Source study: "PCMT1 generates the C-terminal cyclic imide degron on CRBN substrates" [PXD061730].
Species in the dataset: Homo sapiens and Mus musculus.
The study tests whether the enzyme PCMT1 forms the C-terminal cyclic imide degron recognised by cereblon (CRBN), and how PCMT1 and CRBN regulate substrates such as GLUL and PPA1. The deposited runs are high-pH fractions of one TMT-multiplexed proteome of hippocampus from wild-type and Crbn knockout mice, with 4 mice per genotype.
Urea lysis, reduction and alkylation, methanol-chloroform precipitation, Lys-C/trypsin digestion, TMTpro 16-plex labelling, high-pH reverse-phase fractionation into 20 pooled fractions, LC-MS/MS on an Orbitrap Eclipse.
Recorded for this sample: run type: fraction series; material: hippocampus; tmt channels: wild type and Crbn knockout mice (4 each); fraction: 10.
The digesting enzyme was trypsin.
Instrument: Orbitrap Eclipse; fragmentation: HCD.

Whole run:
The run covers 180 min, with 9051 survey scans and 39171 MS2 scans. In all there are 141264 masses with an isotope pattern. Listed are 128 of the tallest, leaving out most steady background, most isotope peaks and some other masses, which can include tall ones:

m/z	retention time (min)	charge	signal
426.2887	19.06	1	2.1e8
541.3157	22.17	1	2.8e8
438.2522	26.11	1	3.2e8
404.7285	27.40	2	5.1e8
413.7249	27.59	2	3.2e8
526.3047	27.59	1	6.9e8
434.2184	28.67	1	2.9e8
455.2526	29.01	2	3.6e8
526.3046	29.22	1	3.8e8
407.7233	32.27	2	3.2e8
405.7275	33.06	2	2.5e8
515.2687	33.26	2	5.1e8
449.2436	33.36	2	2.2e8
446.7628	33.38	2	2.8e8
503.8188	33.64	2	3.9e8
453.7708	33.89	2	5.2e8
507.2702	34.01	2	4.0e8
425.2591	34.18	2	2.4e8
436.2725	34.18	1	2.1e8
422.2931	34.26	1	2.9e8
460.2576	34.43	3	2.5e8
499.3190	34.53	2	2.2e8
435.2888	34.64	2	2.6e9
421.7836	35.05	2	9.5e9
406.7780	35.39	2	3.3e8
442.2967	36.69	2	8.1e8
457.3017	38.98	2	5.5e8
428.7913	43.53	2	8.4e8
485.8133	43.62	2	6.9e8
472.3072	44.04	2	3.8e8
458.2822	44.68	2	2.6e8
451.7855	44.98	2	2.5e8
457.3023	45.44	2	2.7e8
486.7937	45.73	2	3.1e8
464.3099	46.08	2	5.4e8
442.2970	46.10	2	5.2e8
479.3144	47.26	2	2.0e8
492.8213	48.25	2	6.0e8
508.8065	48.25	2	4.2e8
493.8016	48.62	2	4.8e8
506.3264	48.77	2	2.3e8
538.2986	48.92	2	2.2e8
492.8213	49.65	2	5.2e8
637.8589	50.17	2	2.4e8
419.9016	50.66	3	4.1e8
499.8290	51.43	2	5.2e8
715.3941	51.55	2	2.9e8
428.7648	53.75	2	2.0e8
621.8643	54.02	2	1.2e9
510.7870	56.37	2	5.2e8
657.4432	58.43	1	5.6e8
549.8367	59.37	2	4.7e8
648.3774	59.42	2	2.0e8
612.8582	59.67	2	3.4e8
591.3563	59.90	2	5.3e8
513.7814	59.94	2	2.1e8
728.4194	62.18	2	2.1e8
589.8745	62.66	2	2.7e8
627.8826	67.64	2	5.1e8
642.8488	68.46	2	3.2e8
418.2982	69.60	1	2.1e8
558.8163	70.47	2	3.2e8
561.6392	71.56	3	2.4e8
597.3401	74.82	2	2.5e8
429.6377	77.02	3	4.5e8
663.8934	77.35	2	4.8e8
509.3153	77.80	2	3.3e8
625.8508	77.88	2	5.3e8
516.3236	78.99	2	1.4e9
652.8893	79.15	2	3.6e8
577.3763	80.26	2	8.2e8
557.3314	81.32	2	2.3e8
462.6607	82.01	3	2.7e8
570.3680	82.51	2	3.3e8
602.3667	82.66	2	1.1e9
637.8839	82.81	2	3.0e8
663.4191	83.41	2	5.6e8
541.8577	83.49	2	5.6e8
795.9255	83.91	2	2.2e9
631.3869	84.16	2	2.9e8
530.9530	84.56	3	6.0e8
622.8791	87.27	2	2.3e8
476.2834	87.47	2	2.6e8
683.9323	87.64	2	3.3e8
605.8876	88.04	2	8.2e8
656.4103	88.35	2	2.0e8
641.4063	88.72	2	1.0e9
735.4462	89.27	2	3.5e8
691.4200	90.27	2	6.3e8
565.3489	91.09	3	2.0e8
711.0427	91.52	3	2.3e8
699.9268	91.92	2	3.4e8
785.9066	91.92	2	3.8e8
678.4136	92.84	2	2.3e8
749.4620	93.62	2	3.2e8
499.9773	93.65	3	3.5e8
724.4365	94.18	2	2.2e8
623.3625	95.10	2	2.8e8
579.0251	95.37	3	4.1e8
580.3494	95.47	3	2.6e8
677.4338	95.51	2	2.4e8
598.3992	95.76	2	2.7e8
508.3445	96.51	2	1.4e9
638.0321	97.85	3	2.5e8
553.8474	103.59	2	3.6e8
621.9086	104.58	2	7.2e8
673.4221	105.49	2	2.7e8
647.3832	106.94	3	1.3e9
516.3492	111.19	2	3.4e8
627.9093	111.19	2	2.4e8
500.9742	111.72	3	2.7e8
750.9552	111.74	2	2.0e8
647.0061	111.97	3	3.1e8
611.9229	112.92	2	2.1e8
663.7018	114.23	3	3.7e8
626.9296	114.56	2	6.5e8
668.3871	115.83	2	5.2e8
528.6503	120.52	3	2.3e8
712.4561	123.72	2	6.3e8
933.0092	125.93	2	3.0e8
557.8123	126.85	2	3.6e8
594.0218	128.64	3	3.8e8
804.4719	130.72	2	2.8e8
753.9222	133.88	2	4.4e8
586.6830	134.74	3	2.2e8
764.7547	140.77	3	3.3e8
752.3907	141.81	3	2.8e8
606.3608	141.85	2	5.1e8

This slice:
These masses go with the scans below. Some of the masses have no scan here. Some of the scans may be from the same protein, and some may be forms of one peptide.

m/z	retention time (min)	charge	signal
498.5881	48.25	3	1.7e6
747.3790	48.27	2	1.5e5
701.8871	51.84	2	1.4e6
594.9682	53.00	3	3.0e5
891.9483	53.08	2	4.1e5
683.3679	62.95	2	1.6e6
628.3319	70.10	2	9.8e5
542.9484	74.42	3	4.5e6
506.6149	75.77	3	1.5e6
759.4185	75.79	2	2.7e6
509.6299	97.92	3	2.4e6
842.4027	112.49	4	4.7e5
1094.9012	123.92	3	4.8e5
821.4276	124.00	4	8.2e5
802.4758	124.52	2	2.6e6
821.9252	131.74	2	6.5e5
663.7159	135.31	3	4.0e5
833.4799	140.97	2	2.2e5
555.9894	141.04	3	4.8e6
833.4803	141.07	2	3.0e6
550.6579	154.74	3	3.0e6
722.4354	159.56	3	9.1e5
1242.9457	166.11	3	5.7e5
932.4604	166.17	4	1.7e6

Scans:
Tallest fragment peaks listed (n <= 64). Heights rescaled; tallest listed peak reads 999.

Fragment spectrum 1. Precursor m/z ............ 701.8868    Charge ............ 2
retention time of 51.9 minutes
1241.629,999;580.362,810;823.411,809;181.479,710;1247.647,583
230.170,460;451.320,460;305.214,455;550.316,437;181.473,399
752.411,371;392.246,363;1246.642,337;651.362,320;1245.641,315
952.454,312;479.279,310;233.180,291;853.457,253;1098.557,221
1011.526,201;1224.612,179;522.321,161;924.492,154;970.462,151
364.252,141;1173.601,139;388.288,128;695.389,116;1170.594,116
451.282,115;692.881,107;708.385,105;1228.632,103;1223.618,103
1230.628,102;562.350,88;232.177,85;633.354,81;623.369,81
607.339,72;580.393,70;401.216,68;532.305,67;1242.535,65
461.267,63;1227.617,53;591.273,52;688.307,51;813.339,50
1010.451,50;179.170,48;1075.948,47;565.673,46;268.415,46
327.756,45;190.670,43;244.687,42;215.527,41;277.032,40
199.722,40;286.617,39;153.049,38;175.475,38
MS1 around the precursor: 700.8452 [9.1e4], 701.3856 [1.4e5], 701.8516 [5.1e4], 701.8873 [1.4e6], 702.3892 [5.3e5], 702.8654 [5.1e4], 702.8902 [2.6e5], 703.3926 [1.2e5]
Suggested sequence: (+304.21)-SSATGDEK(+304.21), probability 99%
Identified fragments: y2 = 580.36 | b6 = 823.41 | y1 = 451.32 | cleaved tag = 305.21 | b3 = 550.32 | y4 = 752.41 | b1 = 392.25 | b4 = 651.36 | b7 = 952.45 | b2 = 479.28 | y5 = 853.46 | y7 = 1011.53 | a3 = 522.32 | y6 = 924.49 | a1 = 364.25 | y3 = 695.39 | a2 = 451.28 | parent-H2O(2+) = 692.88 | b5 = 708.39 | y2-H2O = 562.35 | b4-H2O = 633.35 | a4 = 623.37 | b3-H2O = 532.31 | b2-H2O = 461.27

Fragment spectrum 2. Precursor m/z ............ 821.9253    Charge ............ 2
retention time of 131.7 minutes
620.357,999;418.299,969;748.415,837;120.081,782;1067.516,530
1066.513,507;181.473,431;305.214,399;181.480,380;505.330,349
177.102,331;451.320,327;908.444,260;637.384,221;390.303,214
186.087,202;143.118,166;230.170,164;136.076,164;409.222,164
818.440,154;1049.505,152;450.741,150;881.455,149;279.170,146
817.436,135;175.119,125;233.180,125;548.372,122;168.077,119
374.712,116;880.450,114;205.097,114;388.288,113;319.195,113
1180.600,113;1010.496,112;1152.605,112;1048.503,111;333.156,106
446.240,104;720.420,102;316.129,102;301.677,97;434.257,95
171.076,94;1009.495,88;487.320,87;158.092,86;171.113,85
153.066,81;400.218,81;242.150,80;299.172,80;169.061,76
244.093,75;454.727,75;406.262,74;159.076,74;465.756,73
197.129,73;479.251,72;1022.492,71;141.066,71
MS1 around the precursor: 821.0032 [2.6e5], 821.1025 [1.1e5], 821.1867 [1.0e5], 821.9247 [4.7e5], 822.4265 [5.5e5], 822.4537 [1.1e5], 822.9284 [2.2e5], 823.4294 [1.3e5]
Suggested sequence: (+304.21)-LSDQC(+57.02)TGLQGFL, probability 99%
Identified fragments: b3 = 620.36 | b1 = 418.30 | b4 = 748.42 | imm F = 120.08 | b7+i = 1067.52 | b7 = 1066.51 | cleaved tag = 305.21 | b2 = 505.33 | GF-CO internal = 177.10 | b5 = 908.44 | a1 = 390.30 | QG internal = 186.09 | GL-CO internal = 143.12 | y2 = 279.17 | a5 = 880.45 | GF internal = 205.10 | b7-H2O = 1048.50 | QGF internal = 333.16 | y4-H2O = 446.24 | a4 = 720.42 | b6 = 1009.50 | b2-H2O = 487.32 | QG-CO internal = 158.09 | GL internal = 171.11 | TGLQ internal = 400.22 | LQ internal = 242.15 | GLQ internal = 299.17 | DQ internal = 244.09 | TG internal = 159.08 | TG-H2O internal = 141.07

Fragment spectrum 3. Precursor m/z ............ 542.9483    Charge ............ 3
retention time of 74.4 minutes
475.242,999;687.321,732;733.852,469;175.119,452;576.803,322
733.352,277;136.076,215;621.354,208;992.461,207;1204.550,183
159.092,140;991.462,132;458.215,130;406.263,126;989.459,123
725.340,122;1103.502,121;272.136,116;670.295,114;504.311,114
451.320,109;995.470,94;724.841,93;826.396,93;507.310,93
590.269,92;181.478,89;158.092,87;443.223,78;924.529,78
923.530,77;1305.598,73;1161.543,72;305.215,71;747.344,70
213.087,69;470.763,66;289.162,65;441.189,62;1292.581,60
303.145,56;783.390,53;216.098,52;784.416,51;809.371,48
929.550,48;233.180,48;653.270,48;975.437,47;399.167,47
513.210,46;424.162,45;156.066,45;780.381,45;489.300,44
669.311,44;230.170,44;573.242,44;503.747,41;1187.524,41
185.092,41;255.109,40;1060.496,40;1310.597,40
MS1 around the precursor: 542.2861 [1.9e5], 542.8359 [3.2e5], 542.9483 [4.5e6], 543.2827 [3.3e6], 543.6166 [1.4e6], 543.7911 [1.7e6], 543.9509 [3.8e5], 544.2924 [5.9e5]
Suggested sequence: (+304.21)-TTNYRPDWNR, probability 99%
Identified fragments: y3 = 475.24 | y5 = 687.32 | y1 = 175.12 | b7(2+) = 576.80 | imm Y = 136.08 | b3 = 621.35 | y9-NH3 = 1204.55 | imm W = 159.09 | y3-NH3 = 458.22 | b1 = 406.26 | y7-NH3 = 989.46 | y8-NH3 = 1103.50 | y2-NH3 = 272.14 | y5-NH3 = 670.30 | y6-NH3 = 826.40 | b2 = 507.31 | y4 = 590.27 | y1-NH3 = 158.09 | cleaved tag = 305.22 | PD internal = 213.09 | b5(2+) = 470.76 | y2 = 289.16 | TN internal = 216.10 | b4 = 784.42 | PDW internal = 399.17 | PDWN internal = 513.21 | b2-H2O = 489.30 | y5-H2O = 669.31 | y4-NH3 = 573.24 | y7(2+) = 503.75 | PD-CO internal = 185.09

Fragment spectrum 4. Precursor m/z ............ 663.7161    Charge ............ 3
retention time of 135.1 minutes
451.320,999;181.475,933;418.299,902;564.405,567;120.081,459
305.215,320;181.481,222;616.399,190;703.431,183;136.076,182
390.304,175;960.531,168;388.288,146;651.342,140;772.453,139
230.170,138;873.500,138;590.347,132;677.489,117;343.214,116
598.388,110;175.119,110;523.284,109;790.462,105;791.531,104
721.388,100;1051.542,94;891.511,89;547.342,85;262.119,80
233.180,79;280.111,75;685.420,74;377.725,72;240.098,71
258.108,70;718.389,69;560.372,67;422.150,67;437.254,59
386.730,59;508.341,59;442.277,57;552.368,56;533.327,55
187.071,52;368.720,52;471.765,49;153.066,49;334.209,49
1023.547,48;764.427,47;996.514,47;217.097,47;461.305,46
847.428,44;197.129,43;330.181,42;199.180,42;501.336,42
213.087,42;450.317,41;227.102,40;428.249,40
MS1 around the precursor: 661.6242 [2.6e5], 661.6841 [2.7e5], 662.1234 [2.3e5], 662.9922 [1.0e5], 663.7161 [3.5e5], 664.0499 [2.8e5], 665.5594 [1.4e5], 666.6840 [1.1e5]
Suggested sequence: (+304.21)-LPTSSTC(+57.02)FNLLK(+304.21), probability 99%
Identified fragments: y1 = 451.32 | b1 = 418.30 | y2 = 564.41 | imm F = 120.08 | cleaved tag = 305.22 | b3 = 616.40 | b4 = 703.43 | a1 = 390.30 | b5-H2O = 772.45 | b6-H2O = 873.50 | y3 = 677.49 | b3-H2O = 598.39 | b5 = 790.46 | y4 = 791.53 | b7 = 1051.54 | b6 = 891.51 | FN internal = 262.12 | b4-H2O = 685.42 | C(+57.02)FN internal = 422.15 | a7 = 1023.55

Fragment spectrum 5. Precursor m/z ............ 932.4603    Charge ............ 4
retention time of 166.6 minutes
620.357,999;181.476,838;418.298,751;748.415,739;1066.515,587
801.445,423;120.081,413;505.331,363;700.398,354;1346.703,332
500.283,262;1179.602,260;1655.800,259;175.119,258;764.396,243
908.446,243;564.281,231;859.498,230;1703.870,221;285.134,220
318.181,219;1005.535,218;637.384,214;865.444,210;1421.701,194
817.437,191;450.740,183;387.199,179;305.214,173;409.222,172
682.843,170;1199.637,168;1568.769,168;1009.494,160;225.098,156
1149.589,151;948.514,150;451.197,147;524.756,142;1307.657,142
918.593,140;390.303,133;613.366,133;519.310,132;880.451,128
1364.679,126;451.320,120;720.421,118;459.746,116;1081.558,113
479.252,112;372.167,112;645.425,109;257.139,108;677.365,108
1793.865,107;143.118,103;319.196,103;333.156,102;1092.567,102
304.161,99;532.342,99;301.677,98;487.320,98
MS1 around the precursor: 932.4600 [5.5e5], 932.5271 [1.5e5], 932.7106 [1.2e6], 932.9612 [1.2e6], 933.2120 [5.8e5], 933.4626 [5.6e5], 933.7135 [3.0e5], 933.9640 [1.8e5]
Compared with scan 2, this peptide measures about 2083.98 Da heavier. Recurring here: scan 2's b1, b2, b3, b4, b5, b6 and b7.
Suggested sequence: (+304.21)-LSDQC(+57.02)TGLQGFLVFHSFGGGTGSGFTSLLM(+15.99)ER, probability 99%
Identified fragments: b3 = 620.36 | b1 = 418.30 | b4 = 748.42 | b7 = 1066.52 | y7-CH4SO = 801.45 | imm F = 120.08 | b2 = 505.33 | y6-CH4SO = 700.40 | y4-CH4SO = 500.28 | b8 = 1179.60 | y17-CH4SO = 1655.80 | y1 = 175.12 | y6 = 764.40 | b5 = 908.45 | y4 = 564.28 | FH internal = 285.13 | GFL internal = 318.18 | y9-CH4SO = 1005.54 | y7 = 865.44 | y15-CH4SO = 1421.70 | y3-CH4SO = 387.20 | cleaved tag = 305.21 | y16-CH4SO = 1568.77 | b6 = 1009.49 | HS internal = 225.10 | y11-CH4SO = 1149.59 | y8-CH4SO = 948.51 | y3 = 451.20 | b9 = 1307.66 | a1 = 390.30 | y5-CH4SO = 613.37 | a5 = 880.45 | b10 = 1364.68 | a4 = 720.42 | FHS internal = 372.17 | FH-CO internal = 257.14 | y5 = 677.37 | QGF internal = 333.16 | y10-CH4SO = 1092.57 | y2 = 304.16 | b2-H2O = 487.32

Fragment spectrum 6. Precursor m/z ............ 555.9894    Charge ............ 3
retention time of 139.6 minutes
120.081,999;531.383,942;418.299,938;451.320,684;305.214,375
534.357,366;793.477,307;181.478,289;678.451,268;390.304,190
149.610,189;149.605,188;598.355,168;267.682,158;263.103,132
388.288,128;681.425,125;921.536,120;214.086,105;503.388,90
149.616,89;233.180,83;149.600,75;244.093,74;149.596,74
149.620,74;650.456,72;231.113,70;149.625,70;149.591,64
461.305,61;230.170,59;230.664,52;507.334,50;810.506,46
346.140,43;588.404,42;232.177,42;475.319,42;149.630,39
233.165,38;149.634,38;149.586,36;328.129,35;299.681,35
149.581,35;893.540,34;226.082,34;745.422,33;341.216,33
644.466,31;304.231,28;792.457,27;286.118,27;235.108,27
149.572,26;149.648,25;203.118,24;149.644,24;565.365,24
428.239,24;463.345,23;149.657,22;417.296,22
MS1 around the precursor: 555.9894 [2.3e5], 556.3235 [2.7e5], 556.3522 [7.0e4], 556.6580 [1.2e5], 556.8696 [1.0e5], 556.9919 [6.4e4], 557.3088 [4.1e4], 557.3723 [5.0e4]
Suggested sequence: (+304.21)-LLFDQFM(+15.99)K(+304.21), probability 99%
Identified fragments: imm F = 120.08 | b2 = 531.38 | b1 = 418.30 | y1 = 451.32 | cleaved tag = 305.21 | y2-CH4SO = 534.36 | b4 = 793.48 | b3 = 678.45 | a1 = 390.30 | y2 = 598.36 | y2-CH4SO(2+) = 267.68 | FD internal = 263.10 | y3-CH4SO = 681.43 | b5 = 921.54 | a2 = 503.39 | DQ internal = 244.09 | a3 = 650.46 | y2(2+) = 299.68 | a5 = 893.54 | y3 = 745.42 | FD-CO internal = 235.11

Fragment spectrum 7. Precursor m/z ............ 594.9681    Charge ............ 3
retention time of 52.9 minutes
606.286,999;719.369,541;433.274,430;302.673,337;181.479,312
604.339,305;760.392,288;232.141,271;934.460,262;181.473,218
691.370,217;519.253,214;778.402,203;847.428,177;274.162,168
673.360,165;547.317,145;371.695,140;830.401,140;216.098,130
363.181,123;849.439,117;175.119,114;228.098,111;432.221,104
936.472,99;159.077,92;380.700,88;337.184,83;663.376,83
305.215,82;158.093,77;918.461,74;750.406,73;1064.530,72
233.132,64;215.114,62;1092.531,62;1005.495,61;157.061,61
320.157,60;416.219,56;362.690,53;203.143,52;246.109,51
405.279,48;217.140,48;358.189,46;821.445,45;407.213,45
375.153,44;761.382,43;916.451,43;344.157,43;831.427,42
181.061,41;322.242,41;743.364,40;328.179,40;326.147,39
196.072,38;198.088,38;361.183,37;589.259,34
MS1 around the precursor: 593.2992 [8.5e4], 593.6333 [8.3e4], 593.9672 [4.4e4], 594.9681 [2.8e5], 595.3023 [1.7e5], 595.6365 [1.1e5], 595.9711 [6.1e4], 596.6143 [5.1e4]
Suggested sequence: (+304.21)-QNGSSASQISSAEGR, probability 99%
Identified fragments: y6 = 606.29 | y7 = 719.37 | b1 = 433.27 | b3 = 604.34 | b5-H2O = 760.39 | y2 = 232.14 | y9 = 934.46 | b4 = 691.37 | y5 = 519.25 | b5 = 778.40 | y8 = 847.43 | b4-H2O = 673.36 | b2 = 547.32 | y8-NH3 = 830.40 | SQ internal = 216.10 | b6 = 849.44 | y1 = 175.12 | SSA-H2O internal = 228.10 | y4 = 432.22 | b7 = 936.47 | SA internal = 159.08 | a4 = 663.38 | cleaved tag = 305.22 | y1-NH3 = 158.09 | b7-H2O = 918.46 | a5 = 750.41 | b8 = 1064.53 | y2-NH3 = 215.11 | y11 = 1092.53 | y10 = 1005.50 | SSA internal = 246.11 | a1 = 405.28 | a6 = 821.45 | SSAE internal = 375.15 | b5-NH3 = 761.38 | y9-H2O = 916.45 | y3-NH3 = 344.16 | b6-H2O = 831.43 | SQ-H2O internal = 198.09 | y3 = 361.18 | y6-NH3 = 589.26

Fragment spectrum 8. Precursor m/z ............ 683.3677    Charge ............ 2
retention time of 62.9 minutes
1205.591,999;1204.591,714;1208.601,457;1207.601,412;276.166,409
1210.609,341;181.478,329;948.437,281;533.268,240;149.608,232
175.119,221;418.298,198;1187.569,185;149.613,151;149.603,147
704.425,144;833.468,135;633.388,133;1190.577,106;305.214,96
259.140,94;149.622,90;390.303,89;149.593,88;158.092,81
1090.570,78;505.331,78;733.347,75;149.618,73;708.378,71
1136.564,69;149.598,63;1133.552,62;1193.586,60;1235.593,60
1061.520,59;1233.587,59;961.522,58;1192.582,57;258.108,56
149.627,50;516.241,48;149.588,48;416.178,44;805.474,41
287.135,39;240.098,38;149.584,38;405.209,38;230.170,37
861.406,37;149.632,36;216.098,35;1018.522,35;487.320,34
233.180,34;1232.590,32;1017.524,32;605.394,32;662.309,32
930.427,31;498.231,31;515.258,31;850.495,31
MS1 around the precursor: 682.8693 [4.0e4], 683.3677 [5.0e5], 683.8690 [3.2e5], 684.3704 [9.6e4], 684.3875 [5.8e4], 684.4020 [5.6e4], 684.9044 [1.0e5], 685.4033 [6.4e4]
Suggested sequence: (+304.21)-LSQAEQETR, probability 99%
Identified fragments: y2 = 276.17 | y8 = 948.44 | y4 = 533.27 | y1 = 175.12 | b1 = 418.30 | b4 = 704.43 | b5 = 833.47 | b3 = 633.39 | cleaved tag = 305.21 | y2-NH3 = 259.14 | a1 = 390.30 | y1-NH3 = 158.09 | b7 = 1090.57 | b2 = 505.33 | y6 = 733.35 | b6 = 961.52 | y4-NH3 = 516.24 | SQAE internal = 416.18 | a5 = 805.47 | SQA internal = 287.14 | y3 = 405.21 | y7 = 861.41 | b2-H2O = 487.32 | a3 = 605.39 | y5 = 662.31 | y8-H2O = 930.43 | y4-H2O = 515.26

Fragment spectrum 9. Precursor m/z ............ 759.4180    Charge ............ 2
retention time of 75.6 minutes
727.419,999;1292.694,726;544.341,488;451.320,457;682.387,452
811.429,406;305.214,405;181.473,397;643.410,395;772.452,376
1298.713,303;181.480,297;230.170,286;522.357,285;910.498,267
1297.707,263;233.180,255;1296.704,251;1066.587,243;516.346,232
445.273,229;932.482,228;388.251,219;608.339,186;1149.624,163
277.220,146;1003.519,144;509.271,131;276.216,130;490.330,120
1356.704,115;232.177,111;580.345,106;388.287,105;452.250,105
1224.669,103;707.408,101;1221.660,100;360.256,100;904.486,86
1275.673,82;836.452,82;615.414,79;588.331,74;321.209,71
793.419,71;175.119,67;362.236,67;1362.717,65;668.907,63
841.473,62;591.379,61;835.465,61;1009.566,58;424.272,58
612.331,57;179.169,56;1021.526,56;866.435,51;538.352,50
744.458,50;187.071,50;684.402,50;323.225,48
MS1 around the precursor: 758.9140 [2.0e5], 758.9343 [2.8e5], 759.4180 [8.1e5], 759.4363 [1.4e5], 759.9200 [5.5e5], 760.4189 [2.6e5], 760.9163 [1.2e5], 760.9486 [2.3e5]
Suggested sequence: (+304.21)-M(+15.99)GVVEC(+57.02)AK(+304.21), probability 99%
Identified fragments: parent-CH4SO(2+) = 727.42 | b3-CH4SO = 544.34 | y1 = 451.32 | y3 = 682.39 | y4 = 811.43 | cleaved tag = 305.21 | b4-CH4SO = 643.41 | b5-CH4SO = 772.45 | y2 = 522.36 | y5 = 910.50 | y7 = 1066.59 | b2-CH4SO = 445.27 | b6-CH4SO = 932.48 | b3 = 608.34 | b7-CH4SO = 1003.52 | b2 = 509.27 | a3 = 580.35 | b1 = 452.25 | b4 = 707.41 | b5 = 836.45 | y4-H2O = 793.42 | y6 = 1009.57

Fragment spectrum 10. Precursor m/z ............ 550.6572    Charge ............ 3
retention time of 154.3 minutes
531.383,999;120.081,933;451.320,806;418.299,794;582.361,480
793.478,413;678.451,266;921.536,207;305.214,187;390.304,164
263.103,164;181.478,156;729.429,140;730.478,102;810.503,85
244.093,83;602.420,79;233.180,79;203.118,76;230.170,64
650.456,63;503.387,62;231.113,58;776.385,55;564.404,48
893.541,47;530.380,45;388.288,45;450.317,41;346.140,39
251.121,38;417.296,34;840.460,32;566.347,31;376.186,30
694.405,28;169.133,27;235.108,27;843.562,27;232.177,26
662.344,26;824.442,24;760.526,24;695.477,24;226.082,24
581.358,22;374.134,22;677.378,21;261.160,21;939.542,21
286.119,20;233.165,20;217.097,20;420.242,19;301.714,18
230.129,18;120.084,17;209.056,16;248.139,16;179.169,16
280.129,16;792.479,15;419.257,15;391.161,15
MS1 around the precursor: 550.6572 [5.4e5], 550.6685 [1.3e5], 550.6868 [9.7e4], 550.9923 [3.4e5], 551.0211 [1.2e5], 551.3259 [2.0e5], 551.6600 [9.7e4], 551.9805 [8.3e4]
Compared with scan 6, this peptide measures about 16.00 Da lighter. Recurring here: that scan's b1, b2, b3, b4, b5 and y1. Moved by the same mass: scan 6's y2 to 582.36, y3 to 729.43.
Suggested sequence: (+304.21)-LLFDQFMK(+304.21), probability 99%
Identified fragments: b2 = 531.38 | imm F = 120.08 | y1 = 451.32 | b1 = 418.30 | y2 = 582.36 | b4 = 793.48 | b3 = 678.45 | b5 = 921.54 | cleaved tag = 305.21 | a1 = 390.30 | FD internal = 263.10 | y3 = 729.43 | DQ internal = 244.09 | a3 = 650.46 | a2 = 503.39 | a5 = 893.54 | y4-NH3 = 840.46 | LFD internal = 376.19 | FD-CO internal = 235.11 | LF internal = 261.16 | LF-CO internal = 233.17 | FDQ internal = 391.16

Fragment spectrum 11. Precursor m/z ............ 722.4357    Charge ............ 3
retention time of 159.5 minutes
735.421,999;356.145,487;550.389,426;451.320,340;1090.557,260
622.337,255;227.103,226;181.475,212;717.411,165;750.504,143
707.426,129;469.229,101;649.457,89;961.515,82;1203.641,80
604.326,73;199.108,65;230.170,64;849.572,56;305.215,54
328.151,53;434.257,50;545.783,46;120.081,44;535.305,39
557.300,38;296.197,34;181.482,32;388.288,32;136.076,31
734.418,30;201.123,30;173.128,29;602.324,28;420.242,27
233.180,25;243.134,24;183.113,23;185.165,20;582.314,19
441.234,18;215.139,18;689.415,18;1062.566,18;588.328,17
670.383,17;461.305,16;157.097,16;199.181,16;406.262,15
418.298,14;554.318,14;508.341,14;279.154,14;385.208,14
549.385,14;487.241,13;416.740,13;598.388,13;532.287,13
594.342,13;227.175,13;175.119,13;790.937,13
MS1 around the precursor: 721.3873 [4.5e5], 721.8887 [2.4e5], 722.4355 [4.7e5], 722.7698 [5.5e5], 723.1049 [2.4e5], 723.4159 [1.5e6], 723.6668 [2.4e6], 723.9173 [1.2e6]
Suggested sequence: (+304.21)-ETSIPEELLVTVVK(+304.21), probability 99%
Identified fragments: b4 = 735.42 | PEE internal = 356.15 | y2 = 550.39 | y1 = 451.32 | b7 = 1090.56 | b3 = 622.34 | PE internal = 227.10 | b4-H2O = 717.41 | y4 = 750.50 | y10-NH3(2+) = 707.43 | IPEE internal = 469.23 | y3 = 649.46 | b6 = 961.52 | b8 = 1203.64 | b3-H2O = 604.33 | PE-CO internal = 199.11 | y5 = 849.57 | cleaved tag = 305.22 | b1 = 434.26 | b2 = 535.31 | SI internal = 201.12 | SI-CO internal = 173.13 | EL internal = 243.13 | SI-H2O internal = 183.11 | PEELL internal = 582.31 | EL-CO internal = 215.14 | a7 = 1062.57 | LL-CO internal = 199.18 | a1 = 406.26 | a3 = 594.34 | LL internal = 227.18

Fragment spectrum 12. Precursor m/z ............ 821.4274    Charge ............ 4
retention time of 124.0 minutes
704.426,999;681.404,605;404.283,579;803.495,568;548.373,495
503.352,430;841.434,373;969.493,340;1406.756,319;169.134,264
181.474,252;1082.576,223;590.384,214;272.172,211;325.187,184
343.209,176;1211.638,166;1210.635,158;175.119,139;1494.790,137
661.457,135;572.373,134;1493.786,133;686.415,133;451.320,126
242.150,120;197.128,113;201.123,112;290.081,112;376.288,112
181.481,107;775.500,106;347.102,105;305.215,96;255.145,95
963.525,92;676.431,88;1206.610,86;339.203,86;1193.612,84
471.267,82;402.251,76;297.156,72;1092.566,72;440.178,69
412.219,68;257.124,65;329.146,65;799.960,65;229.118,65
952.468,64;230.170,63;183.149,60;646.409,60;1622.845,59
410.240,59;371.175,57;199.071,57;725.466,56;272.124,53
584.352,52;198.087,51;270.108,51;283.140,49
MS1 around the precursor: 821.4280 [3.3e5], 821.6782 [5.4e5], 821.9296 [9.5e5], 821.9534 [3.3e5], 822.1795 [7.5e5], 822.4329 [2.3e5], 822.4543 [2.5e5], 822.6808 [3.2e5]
Suggested sequence: (+304.21)-VVSNVC(+57.02)EGGVDLQQSPVQLQC(+57.02)PLQAPR, probability 99%
Identified fragments: b4 = 704.43 | y6 = 681.40 | b1 = 404.28 | b5 = 803.50 | b2 = 503.35 | y7 = 841.43 | y8 = 969.49 | y12 = 1406.76 | PV-CO internal = 169.13 | y9 = 1082.58 | b3 = 590.38 | y2 = 272.17 | PVQ internal = 325.19 | y3 = 343.21 | y10+i = 1211.64 | y10 = 1210.64 | y1 = 175.12 | y13+i = 1494.79 | b3-H2O = 572.37 | y13 = 1493.79 | b4-H2O = 686.42 | LQ internal = 242.15 | PV internal = 197.13 | DL-CO internal = 201.12 | C(+57.02)E internal = 290.08 | a1 = 376.29 | a5 = 775.50 | C(+57.02)EG internal = 347.10 | cleaved tag = 305.22 | y2-NH3 = 255.15 | b6 = 963.53 | a4 = 676.43 | b9 = 1206.61 | PLQ internal = 339.20 | y10-NH3 = 1193.61 | y4 = 471.27 | QAP internal = 297.16 | b7 = 1092.57 | QSPV internal = 412.22 | QQ internal = 257.12 | GGVD internal = 329.15 | DL internal = 229.12 | y8-NH3 = 952.47 | PLQA internal = 410.24 | C(+57.02)PL internal = 371.18 | GVD internal = 272.12 | y5 = 584.35

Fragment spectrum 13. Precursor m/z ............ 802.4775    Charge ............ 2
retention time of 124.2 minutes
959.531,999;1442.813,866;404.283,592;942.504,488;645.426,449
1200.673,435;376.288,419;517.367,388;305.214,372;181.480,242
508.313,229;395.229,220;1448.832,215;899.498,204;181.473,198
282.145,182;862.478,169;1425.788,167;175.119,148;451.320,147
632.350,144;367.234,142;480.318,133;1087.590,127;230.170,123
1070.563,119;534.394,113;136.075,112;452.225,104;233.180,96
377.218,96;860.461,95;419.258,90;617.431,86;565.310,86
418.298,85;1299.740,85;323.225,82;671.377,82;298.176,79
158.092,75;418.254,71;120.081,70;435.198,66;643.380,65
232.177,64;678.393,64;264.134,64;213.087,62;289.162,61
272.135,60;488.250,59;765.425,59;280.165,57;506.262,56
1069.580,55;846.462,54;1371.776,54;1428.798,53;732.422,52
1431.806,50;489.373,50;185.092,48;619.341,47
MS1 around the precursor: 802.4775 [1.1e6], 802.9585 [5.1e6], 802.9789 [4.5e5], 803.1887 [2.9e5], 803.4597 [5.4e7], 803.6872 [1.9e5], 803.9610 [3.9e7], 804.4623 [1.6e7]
Suggested sequence: (+304.21)-VLQPPSILYGGR, probability 99%
Identified fragments: y9 = 959.53 | b1 = 404.28 | y9-NH3 = 942.50 | b3 = 645.43 | y11 = 1200.67 | a1 = 376.29 | b2 = 517.37 | cleaved tag = 305.21 | PPSIL internal = 508.31 | PPSI internal = 395.23 | PPS internal = 282.15 | y8 = 862.48 | y1 = 175.12 | y10 = 1087.59 | y10-NH3 = 1070.56 | imm Y = 136.08 | y4 = 452.23 | a3 = 617.43 | y5 = 565.31 | PPSILY internal = 671.38 | PSI internal = 298.18 | y1-NH3 = 158.09 | y4-NH3 = 435.20 | y6 = 678.39 | PPS-H2O internal = 264.13 | y3 = 289.16 | y3-NH3 = 272.14 | y7 = 765.43 | PSI-H2O internal = 280.17 | y10-H2O = 1069.58 | a2 = 489.37 | PS internal = 185.09

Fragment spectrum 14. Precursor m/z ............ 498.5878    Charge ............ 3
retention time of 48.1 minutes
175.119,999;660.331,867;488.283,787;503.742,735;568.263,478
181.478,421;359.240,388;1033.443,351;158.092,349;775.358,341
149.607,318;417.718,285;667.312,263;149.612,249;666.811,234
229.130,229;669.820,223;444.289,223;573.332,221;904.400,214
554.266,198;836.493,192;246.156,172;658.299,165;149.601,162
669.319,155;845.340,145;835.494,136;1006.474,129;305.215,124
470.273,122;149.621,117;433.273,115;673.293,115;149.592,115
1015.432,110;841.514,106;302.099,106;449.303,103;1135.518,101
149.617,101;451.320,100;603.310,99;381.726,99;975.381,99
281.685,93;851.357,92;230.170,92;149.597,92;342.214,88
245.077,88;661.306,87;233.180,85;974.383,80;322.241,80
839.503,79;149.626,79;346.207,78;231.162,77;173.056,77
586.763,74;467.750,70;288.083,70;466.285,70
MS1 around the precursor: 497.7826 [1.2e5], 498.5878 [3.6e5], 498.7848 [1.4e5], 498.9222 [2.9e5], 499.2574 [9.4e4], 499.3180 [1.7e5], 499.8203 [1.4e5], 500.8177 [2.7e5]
Suggested sequence: (+304.21)-REEDGDELAR, probability 99%
Identified fragments: y1 = 175.12 | y6 = 660.33 | y4 = 488.28 | b6(2+) = 503.74 | b7(2+) = 568.26 | y3 = 359.24 | y9 = 1033.44 | y1-NH3 = 158.09 | y7 = 775.36 | b4(2+) = 417.72 | y2-NH3 = 229.13 | b2-NH3 = 573.33 | y8 = 904.40 | y2 = 246.16 | b6 = 1006.47 | cleaved tag = 305.22 | y4-H2O = 470.27 | y9-H2O = 1015.43 | EDG internal = 302.10 | b7 = 1135.52 | y5 = 603.31 | y3-NH3 = 342.21 | ED internal = 245.08 | b1(2+) = 231.16 | DG internal = 173.06 | DGD internal = 288.08

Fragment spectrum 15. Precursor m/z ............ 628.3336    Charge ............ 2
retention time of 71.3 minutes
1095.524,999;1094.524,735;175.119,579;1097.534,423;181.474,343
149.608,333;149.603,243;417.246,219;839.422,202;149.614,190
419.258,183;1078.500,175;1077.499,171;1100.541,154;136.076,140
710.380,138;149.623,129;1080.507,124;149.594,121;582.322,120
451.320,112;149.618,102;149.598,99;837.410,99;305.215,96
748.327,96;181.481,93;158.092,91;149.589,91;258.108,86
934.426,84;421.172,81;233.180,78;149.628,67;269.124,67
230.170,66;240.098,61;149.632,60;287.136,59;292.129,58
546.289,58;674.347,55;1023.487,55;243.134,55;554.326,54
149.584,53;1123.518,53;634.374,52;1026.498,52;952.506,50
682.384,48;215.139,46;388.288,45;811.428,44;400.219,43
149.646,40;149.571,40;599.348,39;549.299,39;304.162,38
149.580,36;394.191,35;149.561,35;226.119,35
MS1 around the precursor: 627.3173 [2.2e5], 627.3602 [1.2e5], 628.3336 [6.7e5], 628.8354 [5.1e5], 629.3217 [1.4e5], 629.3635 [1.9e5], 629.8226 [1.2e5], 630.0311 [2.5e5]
Suggested sequence: (+304.21)-NYQELER, probability 99%
Identified fragments: y1 = 175.12 | y3 = 417.25 | b4 = 839.42 | b1 = 419.26 | imm Y = 136.08 | b3 = 710.38 | b2 = 582.32 | y6 = 837.41 | cleaved tag = 305.22 | y1-NH3 = 158.09 | YQE internal = 421.17 | y2-NH3 = 287.14 | y4 = 546.29 | y5 = 674.35 | a2 = 554.33 | b5 = 952.51 | a3 = 682.38 | a4 = 811.43 | y3-NH3 = 400.22 | y2 = 304.16

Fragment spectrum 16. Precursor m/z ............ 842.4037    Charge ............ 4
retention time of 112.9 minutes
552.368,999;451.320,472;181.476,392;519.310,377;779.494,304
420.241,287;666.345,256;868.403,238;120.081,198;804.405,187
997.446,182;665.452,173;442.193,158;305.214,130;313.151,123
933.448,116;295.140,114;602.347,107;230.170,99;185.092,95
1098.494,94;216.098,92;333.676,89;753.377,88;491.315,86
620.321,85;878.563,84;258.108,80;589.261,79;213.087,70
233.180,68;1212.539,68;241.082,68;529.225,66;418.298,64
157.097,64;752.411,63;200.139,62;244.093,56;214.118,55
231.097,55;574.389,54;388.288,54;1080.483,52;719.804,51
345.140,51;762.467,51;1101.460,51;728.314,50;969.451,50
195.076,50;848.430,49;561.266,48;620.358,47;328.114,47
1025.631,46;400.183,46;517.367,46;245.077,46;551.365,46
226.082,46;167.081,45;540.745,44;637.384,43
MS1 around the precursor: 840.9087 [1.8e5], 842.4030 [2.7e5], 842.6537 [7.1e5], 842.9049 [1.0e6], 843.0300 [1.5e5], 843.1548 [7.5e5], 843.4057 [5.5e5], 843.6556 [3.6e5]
Suggested sequence: unknown

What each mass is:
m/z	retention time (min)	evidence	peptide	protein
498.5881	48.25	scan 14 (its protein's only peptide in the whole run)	(+304.21)-REEDGDELAR	Cpox (rests on one peptide)
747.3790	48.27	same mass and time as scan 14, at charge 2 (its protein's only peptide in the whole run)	(+304.21)-REEDGDELAR	Cpox (rests on one peptide)
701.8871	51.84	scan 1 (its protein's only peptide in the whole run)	(+304.21)-SSATGDEK(+304.21)	Depdc5 (rests on one peptide)
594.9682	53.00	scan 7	(+304.21)-QNGSSASQISSAEGR	Pja1
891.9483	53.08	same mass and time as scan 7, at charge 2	(+304.21)-QNGSSASQISSAEGR	Pja1
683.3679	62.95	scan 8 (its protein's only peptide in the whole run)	(+304.21)-LSQAEQETR	Hexim2 (rests on one peptide)
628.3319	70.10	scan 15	(+304.21)-NYQELER	Selenom
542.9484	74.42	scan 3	(+304.21)-TTNYRPDWNR	Selenom
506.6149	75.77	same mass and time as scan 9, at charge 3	(+304.21)-M(+15.99)GVVEC(+57.02)AK(+304.21)	Pa2g4
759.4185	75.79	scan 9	(+304.21)-M(+15.99)GVVEC(+57.02)AK(+304.21)	Pa2g4
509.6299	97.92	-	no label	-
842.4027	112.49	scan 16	no label	-
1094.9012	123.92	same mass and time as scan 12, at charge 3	(+304.21)-VVSNVC(+57.02)EGGVDLQQSPVQLQC(+57.02)PLQAPR	Sorcs2
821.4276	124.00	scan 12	(+304.21)-VVSNVC(+57.02)EGGVDLQQSPVQLQC(+57.02)PLQAPR	Sorcs2
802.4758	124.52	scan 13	(+304.21)-VLQPPSILYGGR	Ago2
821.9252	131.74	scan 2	(+304.21)-LSDQC(+57.02)TGLQGFL	Tuba4a
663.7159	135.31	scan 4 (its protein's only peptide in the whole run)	(+304.21)-LPTSSTC(+57.02)FNLLK(+304.21)	Ube3b (rests on one peptide)
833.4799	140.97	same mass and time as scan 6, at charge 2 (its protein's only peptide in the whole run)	(+304.21)-LLFDQFM(+15.99)K(+304.21)	Them4 (rests on one peptide)
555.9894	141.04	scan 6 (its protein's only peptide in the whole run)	(+304.21)-LLFDQFM(+15.99)K(+304.21)	Them4 (rests on one peptide)
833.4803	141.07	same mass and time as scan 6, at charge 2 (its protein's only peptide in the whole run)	(+304.21)-LLFDQFM(+15.99)K(+304.21)	Them4 (rests on one peptide)
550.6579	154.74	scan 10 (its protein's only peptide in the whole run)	(+304.21)-LLFDQFMK(+304.21)	Them4 (rests on one peptide)
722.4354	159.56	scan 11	(+304.21)-ETSIPEELLVTVVK(+304.21)	Sorcs2
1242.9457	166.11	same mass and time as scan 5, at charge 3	(+304.21)-LSDQC(+57.02)TGLQGFLVFHSFGGGTGSGFTSLLM(+15.99)ER	Tuba4a
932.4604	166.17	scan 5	(+304.21)-LSDQC(+57.02)TGLQGFLVFHSFGGGTGSGFTSLLM(+15.99)ER	Tuba4a

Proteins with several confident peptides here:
- Scans 2 and 5: 2 peptides of Tubulin alpha-4A chain (Tuba4a, P68368). These scans cover residues 125-156 of its 448 residues.
- Scans 3 and 15: 2 peptides of Selenoprotein M (Selenom, Q8VHC3). These scans cover residues 24-33 and 88-94 of its 145 residues.
- Scans 11 and 12: 2 peptides of VPS10 domain-containing receptor SorCS2 (Sorcs2, Q9EPR5). These scans cover residues 755-781 and 995-1008 of its 1159 residues.